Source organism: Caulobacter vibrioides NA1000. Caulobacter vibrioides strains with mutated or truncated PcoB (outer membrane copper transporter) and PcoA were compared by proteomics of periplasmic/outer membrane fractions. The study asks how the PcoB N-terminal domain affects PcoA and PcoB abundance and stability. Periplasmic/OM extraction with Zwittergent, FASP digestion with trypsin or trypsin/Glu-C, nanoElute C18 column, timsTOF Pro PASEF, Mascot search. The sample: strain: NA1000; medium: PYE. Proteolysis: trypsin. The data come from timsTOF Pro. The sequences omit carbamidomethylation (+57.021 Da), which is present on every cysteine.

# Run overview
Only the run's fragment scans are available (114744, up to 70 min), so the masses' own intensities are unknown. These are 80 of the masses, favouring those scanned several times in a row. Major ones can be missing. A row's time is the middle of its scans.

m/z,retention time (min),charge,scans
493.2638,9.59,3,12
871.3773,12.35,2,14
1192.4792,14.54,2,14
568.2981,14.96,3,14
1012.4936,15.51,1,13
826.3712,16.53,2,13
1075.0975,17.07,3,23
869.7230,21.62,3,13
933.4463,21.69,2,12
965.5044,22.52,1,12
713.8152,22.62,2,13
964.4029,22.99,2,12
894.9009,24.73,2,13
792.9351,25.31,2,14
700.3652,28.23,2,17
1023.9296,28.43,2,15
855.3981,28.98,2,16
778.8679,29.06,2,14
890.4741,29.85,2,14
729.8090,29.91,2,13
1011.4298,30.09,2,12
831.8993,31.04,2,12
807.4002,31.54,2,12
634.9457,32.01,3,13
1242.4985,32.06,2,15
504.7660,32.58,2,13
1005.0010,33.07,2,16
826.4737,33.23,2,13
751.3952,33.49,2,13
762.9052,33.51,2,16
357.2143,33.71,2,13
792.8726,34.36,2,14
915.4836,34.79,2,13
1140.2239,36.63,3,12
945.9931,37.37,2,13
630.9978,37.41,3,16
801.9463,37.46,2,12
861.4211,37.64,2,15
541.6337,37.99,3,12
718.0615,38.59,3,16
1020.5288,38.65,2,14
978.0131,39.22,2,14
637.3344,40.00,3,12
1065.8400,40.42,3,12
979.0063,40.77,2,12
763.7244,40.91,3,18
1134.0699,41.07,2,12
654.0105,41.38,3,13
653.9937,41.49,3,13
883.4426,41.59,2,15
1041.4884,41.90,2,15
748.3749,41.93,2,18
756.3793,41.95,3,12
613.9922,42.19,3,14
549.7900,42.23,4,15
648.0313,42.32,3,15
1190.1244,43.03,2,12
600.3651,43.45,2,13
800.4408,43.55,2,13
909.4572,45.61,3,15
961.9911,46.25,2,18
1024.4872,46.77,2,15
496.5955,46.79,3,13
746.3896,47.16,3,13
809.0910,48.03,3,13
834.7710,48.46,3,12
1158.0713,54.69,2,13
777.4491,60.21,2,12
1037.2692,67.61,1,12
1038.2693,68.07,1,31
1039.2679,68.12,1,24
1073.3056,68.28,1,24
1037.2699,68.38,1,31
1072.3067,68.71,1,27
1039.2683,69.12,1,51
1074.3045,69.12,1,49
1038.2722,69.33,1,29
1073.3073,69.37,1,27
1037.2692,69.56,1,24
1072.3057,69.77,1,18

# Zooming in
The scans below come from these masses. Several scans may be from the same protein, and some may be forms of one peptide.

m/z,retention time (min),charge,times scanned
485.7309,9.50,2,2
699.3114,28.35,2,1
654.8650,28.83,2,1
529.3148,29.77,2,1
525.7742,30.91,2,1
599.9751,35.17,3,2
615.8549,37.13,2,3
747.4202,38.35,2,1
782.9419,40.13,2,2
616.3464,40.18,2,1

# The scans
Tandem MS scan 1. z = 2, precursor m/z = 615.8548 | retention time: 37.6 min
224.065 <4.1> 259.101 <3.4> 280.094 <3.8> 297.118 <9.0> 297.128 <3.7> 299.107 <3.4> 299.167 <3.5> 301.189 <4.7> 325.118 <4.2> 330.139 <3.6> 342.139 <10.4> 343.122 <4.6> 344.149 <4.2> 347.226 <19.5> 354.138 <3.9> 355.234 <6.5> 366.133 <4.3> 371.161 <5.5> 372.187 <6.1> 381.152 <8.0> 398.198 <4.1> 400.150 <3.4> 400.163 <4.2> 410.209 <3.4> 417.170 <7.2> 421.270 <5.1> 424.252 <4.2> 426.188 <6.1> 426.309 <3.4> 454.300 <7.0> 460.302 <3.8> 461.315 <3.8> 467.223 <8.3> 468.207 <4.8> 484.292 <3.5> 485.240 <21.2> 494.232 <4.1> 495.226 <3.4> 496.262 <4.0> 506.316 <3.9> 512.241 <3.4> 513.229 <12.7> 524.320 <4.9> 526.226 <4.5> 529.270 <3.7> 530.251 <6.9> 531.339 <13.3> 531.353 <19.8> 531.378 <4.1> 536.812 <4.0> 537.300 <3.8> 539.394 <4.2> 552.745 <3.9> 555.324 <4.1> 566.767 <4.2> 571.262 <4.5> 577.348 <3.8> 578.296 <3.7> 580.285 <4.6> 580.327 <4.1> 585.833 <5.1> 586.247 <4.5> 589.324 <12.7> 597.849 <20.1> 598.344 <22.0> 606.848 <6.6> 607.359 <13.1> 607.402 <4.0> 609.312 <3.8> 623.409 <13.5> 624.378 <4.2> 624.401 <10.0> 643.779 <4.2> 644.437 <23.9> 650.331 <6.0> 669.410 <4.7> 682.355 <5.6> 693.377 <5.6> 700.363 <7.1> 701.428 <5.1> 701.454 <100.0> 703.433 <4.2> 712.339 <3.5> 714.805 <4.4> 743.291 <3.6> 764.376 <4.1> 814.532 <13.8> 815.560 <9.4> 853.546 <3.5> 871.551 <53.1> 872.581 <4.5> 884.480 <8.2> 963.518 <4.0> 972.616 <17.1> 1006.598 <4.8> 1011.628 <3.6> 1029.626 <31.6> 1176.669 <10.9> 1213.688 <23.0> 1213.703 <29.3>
First choice: SNGTGLGLALVTK
Confidence in the match: almost certain
Protein: histidine kinase (CCNA_01814, A0A0H3C7H1)
Assigned peaks:
ion	m/z
y3	347.226
y5	531.353
y6	644.437
y7	701.454
y8	814.532
y9	871.551
y10	972.616
y11	1029.626
b3	259.101
b5	417.170
b6	530.251
b8	700.363
b10	884.480
y9-H2O	853.546
y11-H2O	1011.628
y11-H2O++	506.316
b4-H2O	342.139
b4-NH3	343.122
b5-NH3	400.150
b6-H2O	512.241
b6-NH3	513.229
b8-H2O	682.355
p-H2O++	606.848
int NGTG	330.139
int LGLA	355.234

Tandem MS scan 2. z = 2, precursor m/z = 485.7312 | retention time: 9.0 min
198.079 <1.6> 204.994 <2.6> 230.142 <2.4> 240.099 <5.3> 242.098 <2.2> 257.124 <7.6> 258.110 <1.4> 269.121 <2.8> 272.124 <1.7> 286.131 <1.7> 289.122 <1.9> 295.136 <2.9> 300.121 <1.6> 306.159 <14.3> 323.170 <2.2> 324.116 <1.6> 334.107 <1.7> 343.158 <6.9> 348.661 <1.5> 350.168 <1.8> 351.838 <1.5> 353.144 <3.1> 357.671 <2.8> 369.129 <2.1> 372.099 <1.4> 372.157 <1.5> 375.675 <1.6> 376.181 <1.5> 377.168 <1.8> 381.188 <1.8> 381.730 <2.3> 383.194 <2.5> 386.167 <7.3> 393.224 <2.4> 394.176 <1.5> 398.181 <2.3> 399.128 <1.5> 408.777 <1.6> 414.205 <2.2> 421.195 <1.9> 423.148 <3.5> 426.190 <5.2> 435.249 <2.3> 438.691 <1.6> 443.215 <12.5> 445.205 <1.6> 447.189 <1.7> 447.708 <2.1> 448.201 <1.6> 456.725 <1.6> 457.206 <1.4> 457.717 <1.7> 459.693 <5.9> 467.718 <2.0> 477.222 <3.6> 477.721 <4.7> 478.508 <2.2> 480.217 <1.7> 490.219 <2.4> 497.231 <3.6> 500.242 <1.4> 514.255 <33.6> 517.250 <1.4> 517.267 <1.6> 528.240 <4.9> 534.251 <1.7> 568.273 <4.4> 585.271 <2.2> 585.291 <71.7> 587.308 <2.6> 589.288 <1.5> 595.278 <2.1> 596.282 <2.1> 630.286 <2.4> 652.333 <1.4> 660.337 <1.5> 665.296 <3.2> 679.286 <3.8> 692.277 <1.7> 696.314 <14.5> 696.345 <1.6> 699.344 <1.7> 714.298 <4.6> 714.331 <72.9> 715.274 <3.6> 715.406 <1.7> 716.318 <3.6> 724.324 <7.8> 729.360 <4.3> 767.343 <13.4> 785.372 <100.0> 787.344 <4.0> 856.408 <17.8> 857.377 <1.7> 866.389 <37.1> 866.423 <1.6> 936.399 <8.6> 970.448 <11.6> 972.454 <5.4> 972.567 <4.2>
First choice: NAAEAAHMR
Confidence in the match: almost certain
Protein: histidine kinase (CCNA_01814, A0A0H3C7H1)
Assigned peaks:
ion	m/z
y2	306.159
y3	443.215
y4	514.255
y5	585.291
y6	714.331
y6++	357.671
y7	785.372
y8	856.408
b3	257.124
b4	386.167
b5	457.206
b6	528.240
b7	665.296
y3-NH3	426.190
y4-NH3	497.231
y6-H2O++	348.661
b3-NH3	240.099
a6	500.242
p	970.448
int AAE	272.124
int AAEA	343.158

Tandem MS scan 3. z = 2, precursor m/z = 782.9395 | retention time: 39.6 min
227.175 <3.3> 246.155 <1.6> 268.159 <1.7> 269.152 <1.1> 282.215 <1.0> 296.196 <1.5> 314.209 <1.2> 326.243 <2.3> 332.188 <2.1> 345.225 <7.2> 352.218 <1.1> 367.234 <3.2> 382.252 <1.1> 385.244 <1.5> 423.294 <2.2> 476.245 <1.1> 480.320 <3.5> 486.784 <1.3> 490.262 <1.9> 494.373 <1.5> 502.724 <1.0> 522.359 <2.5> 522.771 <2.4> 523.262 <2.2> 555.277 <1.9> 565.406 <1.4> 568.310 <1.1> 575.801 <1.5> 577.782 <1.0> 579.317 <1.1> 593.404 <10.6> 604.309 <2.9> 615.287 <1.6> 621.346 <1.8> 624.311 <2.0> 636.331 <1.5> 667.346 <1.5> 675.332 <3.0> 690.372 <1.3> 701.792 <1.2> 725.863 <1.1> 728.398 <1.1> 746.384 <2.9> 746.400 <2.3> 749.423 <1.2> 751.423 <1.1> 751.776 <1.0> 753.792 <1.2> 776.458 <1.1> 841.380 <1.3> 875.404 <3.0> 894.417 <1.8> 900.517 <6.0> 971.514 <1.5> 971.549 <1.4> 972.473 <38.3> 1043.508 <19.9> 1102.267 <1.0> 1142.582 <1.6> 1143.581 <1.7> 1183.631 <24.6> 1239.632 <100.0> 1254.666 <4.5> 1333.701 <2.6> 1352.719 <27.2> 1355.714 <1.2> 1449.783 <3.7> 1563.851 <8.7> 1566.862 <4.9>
First choice: VLLPVAPEAASGDVRA
Confidence in the match: almost certain
Protein: histidine kinase (CCNA_01814, A0A0H3C7H1)
Assigned peaks:
ion	m/z
y2	246.155
y3	345.225
y6	604.309
y7	675.332
y8	746.384
y10	972.473
y11	1043.508
y12	1142.582
y13	1239.632
y14	1352.719
b3	326.243
b4	423.294
b5	522.359
b6	593.404
a5	494.373
a6	565.406
int LL	227.175
y12 iso1	1143.581

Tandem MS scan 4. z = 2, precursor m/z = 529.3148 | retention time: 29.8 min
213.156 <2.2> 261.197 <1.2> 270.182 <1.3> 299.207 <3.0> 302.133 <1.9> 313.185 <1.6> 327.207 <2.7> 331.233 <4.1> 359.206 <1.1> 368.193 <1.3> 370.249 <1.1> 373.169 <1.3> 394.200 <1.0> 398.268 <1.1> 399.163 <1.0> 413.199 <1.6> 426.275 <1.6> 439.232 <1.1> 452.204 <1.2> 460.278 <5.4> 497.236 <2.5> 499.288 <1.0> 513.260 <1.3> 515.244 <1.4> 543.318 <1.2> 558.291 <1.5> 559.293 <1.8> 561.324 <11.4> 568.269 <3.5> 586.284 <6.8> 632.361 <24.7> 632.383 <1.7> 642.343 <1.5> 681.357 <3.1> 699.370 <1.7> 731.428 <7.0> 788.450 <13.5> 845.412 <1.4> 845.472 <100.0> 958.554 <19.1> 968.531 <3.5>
First choice: VLGGVATEALK
Confidence in the match: almost certain
Protein: histidine kinase (CCNA_01814, A0A0H3C7H1)
Assigned peaks:
ion	m/z
y3	331.233
y4	460.278
y5	561.324
y6	632.361
y7	731.428
y8	788.450
y9	845.472
y10	958.554
b2	213.156
b3	270.182
b5	426.275
y5-H2O	543.318
int ATE	302.133
int ATEA	373.169

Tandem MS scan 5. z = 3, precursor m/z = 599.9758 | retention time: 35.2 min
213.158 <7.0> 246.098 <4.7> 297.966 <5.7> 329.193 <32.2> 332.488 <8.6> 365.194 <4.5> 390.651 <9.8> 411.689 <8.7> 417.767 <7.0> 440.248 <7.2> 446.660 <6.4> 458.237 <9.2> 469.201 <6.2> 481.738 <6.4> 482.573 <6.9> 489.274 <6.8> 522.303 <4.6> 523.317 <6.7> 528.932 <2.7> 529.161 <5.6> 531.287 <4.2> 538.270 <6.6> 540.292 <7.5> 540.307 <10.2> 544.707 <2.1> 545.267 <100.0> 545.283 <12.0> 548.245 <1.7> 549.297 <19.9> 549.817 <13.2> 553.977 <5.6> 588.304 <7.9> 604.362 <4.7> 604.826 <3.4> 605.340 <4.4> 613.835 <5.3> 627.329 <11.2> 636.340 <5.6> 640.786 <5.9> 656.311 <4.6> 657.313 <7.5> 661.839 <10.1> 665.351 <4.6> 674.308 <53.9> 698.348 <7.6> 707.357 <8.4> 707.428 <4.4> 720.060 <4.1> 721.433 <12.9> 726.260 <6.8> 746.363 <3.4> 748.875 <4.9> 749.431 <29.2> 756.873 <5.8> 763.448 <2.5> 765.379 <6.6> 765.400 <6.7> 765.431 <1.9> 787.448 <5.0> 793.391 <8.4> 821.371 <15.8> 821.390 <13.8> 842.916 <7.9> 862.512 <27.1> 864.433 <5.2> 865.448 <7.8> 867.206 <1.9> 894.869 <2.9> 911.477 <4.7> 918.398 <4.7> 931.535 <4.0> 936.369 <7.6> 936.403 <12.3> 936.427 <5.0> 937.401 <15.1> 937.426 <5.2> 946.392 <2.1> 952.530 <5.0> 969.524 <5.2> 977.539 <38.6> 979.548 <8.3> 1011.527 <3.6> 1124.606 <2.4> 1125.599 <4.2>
First choice: LVTAHGGLIDFESEPGR
Confidence in the match: almost certain
Protein: histidine kinase (CCNA_01814, A0A0H3C7H1)
Assigned peaks:
ion	m/z
y3	329.193
y4	458.237
y5	545.267
y6	674.308
y7	821.371
y8	936.403
y15++	793.391
y16++	842.916
b2	213.158
b5	522.303
b7	636.340
b8	749.431
b9	862.512
b10	977.539
b10++	489.274
b11	1124.606
b12++	627.329
y8-H2O	918.398
b13-H2O++	661.839
a8	721.433
int HGGL	365.194

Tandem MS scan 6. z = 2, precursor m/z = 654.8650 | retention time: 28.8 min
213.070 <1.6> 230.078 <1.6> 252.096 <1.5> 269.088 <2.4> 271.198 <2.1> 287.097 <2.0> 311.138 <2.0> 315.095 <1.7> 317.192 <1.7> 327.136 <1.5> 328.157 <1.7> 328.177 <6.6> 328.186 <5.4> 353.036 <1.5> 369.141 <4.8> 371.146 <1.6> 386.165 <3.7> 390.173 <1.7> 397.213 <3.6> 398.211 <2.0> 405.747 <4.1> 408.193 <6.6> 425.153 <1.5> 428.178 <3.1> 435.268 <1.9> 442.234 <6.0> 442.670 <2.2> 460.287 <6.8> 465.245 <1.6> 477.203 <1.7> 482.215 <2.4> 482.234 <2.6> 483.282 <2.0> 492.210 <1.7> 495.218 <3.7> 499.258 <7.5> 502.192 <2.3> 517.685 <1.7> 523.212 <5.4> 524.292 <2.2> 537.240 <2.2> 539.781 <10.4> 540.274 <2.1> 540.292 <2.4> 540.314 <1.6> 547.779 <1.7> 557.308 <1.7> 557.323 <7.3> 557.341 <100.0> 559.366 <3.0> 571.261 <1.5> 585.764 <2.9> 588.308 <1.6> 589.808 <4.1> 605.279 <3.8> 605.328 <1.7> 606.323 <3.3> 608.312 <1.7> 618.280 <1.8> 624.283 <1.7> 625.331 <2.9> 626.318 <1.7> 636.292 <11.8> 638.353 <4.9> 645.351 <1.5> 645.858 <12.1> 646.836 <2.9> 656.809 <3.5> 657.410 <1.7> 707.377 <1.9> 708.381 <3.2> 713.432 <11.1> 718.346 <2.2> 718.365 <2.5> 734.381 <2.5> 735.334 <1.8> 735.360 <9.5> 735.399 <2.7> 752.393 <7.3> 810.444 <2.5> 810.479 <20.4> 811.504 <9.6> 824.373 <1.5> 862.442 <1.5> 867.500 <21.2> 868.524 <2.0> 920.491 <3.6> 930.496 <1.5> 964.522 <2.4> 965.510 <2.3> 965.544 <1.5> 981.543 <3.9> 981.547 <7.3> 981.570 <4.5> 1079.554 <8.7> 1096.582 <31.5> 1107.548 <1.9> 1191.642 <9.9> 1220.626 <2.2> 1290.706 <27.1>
First choice: VIDNGPGVPATLR
Confidence in the match: almost certain
Protein: histidine kinase (CCNA_01814, A0A0H3C7H1)
Assigned peaks:
ion	m/z
y4	460.287
y5	557.341
y7	713.432
y8	810.479
y8++	405.747
y9	867.500
y10	981.547
y11	1096.582
y12++	605.328
b3	328.186
b4	442.234
b5	499.258
b8	752.393
b10	920.491
y5-NH3	540.314
y10-NH3	964.522
y11-NH3	1079.554
y11-H2O++	539.781
y11-NH3++	540.274
y12-H2O	1191.642
b5-NH3	482.215
b7-NH3	636.292
b8-H2O	734.381
b8-NH3	735.360
p-H2O++	645.858
int DN	230.078
int DNG	287.097

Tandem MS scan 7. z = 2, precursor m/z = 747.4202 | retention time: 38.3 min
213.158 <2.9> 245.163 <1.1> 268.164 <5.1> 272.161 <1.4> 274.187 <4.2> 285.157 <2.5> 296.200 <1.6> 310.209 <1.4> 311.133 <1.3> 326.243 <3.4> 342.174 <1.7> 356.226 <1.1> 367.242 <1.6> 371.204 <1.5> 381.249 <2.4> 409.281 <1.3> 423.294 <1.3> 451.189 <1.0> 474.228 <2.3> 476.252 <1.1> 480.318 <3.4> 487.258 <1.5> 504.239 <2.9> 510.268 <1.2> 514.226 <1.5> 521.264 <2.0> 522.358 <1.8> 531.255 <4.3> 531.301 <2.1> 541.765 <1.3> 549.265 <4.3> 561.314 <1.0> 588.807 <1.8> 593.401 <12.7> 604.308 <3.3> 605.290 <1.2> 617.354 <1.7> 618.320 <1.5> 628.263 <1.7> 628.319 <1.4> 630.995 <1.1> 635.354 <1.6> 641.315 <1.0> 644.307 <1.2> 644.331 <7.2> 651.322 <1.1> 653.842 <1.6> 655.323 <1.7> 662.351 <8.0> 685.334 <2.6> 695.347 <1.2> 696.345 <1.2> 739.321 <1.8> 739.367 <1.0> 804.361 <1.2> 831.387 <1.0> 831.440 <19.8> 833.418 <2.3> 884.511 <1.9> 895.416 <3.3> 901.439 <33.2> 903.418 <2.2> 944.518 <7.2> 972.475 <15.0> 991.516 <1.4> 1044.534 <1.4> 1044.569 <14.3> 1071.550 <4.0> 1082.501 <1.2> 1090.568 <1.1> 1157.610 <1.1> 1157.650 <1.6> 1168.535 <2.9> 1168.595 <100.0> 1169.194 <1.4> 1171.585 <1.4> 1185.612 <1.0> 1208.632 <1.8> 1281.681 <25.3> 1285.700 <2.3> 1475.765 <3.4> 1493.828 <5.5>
Compared with scan 3, this peptide measures about 71.04 Da lighter. The peaks in common include that scan's b3, b4, b5 and b6. Moved by the same mass: that scan's y3 to 274.187 (y2 here), y7 to 604.308 (y6 here), y10 to 901.439 (y9 here), y11 to 972.475 (y10 here), y12 to 1071.550 (y11 here).
First choice: VLLPVAPEAASGDVR
Confidence in the match: almost certain
Protein: histidine kinase (CCNA_01814, A0A0H3C7H1)
Assigned peaks:
ion	m/z
y2	274.187
y6	604.308
y9	901.439
y10	972.475
y11	1071.550
y12	1168.595
y13	1281.681
b2	213.158
b3	326.243
b4	423.294
b5	522.358
b6	593.401
y3-H2O	371.204
p	1493.828
int PVA	268.164
int LPVA	381.249
Likely interfering peptide: GLNYTLPMASAQVK (2+), giving b3 285.157, b5 549.265, b6 662.351, y8 831.440, y9 944.518, y11 1208.632

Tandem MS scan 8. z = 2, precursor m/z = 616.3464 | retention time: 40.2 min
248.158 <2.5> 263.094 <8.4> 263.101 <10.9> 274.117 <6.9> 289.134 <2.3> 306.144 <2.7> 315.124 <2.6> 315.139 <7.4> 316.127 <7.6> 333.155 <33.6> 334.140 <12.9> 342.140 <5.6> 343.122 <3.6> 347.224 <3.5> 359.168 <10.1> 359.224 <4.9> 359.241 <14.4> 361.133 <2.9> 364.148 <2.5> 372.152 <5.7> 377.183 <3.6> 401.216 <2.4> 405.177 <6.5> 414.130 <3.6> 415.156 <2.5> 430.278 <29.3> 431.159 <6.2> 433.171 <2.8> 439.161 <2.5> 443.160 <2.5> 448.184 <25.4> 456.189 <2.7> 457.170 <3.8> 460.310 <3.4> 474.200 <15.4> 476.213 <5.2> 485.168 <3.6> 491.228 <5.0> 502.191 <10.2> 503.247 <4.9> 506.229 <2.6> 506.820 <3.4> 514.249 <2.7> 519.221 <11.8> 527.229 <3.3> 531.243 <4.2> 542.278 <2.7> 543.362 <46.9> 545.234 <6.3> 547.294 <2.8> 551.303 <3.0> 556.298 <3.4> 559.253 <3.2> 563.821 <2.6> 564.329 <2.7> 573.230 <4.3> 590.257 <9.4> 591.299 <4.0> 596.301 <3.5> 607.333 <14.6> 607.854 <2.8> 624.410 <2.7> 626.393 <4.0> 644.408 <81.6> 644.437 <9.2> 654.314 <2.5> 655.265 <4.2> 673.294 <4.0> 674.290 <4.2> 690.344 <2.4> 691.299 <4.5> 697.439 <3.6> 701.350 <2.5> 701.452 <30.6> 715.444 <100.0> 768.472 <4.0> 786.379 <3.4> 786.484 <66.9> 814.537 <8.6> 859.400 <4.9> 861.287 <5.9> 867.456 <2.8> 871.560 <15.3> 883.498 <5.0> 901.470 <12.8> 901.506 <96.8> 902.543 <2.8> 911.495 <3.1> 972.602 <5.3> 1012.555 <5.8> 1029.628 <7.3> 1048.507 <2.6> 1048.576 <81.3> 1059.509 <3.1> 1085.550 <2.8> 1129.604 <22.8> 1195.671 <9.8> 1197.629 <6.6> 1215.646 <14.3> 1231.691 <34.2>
Against scan 1, the neutral mass is about 0.98 Da heavier. Recurring here: that scan's y3, y6, y7, y8, y9, y10 and y11. Moved by the same mass: that scan's b6 to 531.243, b8 to 701.350.
First choice: SN[+0.9840]GTGLGLALVTK
Confidence in the match: highly likely
Protein: histidine kinase (CCNA_01814, A0A0H3C7H1)
Assigned peaks:
ion	m/z
y2	248.158
y3	347.224
y4	460.310
y6	644.437
y7	701.452
y8	814.537
y9	871.560
y10	972.602
y11	1029.628
b4	361.133
b6	531.243
b8	701.350
y12-H2O++	563.821
y12-NH3++	564.329
b4-H2O	343.122
b10-H2O	867.456
a6	503.247
p-H2O++	607.333
p	1231.691

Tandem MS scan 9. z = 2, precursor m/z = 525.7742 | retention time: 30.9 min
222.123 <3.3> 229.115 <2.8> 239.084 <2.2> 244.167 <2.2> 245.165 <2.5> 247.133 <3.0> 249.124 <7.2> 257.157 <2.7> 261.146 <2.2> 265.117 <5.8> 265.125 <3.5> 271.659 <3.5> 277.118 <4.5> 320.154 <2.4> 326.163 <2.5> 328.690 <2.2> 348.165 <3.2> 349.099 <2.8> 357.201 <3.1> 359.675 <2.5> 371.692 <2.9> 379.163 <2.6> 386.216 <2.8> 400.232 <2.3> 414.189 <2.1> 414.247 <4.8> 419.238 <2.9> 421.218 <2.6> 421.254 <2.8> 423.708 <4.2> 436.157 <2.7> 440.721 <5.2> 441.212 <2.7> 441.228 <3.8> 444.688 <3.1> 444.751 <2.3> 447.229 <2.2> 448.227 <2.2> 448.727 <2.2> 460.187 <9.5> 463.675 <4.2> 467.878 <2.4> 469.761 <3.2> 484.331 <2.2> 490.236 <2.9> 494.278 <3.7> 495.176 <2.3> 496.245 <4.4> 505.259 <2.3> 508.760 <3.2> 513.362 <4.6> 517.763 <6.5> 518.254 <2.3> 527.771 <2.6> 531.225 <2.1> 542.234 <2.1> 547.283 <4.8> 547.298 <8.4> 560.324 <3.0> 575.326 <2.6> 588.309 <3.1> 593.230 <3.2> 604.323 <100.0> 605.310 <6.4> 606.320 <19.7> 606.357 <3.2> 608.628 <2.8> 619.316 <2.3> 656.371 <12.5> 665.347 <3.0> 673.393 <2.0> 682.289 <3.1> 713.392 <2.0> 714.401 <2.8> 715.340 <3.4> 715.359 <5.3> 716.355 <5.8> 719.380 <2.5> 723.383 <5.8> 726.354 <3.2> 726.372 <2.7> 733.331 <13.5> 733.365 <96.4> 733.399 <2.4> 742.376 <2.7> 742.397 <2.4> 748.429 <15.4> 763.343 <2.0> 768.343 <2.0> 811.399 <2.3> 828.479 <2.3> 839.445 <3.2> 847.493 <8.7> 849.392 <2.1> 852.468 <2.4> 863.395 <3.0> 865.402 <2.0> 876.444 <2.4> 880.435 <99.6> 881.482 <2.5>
First choice: AVFEGCLVR
Confidence in the match: almost certain
Protein: histidine kinase (CCNA_01814, A0A0H3C7H1)
Assigned peaks:
ion	m/z
y4	547.298
y5	604.323
y6	733.365
y7	880.435
y7++	440.721
b4	447.229
b8	876.444
y2-NH3	257.157
y6-H2O	715.359
y7-NH3	863.395
int FE-CO	249.124
int FE	277.118
int EGCL	460.187

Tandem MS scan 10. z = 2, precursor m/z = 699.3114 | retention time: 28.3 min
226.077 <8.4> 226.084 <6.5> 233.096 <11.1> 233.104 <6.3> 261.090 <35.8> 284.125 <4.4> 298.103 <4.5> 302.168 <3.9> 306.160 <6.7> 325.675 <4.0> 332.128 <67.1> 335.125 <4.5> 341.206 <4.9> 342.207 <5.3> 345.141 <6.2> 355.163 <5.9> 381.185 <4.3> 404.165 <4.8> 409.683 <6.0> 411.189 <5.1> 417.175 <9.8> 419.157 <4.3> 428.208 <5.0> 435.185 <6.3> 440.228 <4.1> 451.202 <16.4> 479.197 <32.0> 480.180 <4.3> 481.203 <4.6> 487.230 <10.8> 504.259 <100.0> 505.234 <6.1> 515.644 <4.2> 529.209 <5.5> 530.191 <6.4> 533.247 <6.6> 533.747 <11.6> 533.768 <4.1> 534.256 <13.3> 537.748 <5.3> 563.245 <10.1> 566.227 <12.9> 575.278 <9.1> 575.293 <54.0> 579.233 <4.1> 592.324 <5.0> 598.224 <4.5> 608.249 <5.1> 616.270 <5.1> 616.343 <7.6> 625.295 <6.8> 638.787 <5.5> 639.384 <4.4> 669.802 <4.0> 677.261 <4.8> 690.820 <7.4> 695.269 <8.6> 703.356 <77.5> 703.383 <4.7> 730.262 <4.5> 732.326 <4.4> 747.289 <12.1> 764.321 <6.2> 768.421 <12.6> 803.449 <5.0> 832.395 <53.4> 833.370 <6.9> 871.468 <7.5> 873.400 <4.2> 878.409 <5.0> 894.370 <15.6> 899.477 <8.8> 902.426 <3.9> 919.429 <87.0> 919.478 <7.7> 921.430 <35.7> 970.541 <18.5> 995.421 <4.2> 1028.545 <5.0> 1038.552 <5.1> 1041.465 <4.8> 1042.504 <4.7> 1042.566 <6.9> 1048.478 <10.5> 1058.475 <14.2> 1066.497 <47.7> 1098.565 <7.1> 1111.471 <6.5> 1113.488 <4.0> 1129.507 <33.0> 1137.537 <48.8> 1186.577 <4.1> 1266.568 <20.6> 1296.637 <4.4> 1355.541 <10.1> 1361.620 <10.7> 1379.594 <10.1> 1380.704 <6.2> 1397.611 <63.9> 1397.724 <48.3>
First choice: MEAFSEQAPTMR
Confidence in the match: almost certain
Protein: histidine kinase (CCNA_01814, A0A0H3C7H1)
Assigned peaks:
ion	m/z
y2	306.160
y4	504.259
y5	575.293
y6	703.356
y7	832.395
y8	919.429
y9	1066.497
y9++	533.747
y10	1137.537
y11	1266.568
b2	261.090
b3	332.128
b4	479.197
b5	566.227
b6	695.269
b8	894.370
y4-NH3	487.230
y9-H2O	1048.478
b6-H2O	677.261
a2	233.096
a4	451.202
p	1397.611
int SEQ	345.141
int EAFS	435.185

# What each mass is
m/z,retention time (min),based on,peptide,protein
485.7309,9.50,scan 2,NAAEAAHMR,histidine kinase (A0A0H3C7H1)
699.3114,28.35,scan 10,MEAFSEQAPTMR,histidine kinase (A0A0H3C7H1)
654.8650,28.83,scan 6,VIDNGPGVPATLR,histidine kinase (A0A0H3C7H1)
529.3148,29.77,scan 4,VLGGVATEALK,histidine kinase (A0A0H3C7H1)
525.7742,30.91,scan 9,AVFEGCLVR,histidine kinase (A0A0H3C7H1)
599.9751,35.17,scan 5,LVTAHGGLIDFESEPGR,histidine kinase (A0A0H3C7H1)
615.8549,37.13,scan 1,SNGTGLGLALVTK,histidine kinase (A0A0H3C7H1)
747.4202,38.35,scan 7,VLLPVAPEAASGDVR,histidine kinase (A0A0H3C7H1)
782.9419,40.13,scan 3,VLLPVAPEAASGDVRA,histidine kinase (A0A0H3C7H1)
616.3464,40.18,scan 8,SN[+0.9840]GTGLGLALVTK,histidine kinase (A0A0H3C7H1)

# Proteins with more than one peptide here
- Scans 1, 2, 3, 4, 5, 6, 7, 8, 9 and 10: 9 peptides of histidine kinase (CCNA_01814, A0A0H3C7H1). These scans cover residues 7-17, 77-85, 191-202, 256-264, 300-312, 324-353 and 358-373 of its 373 residues.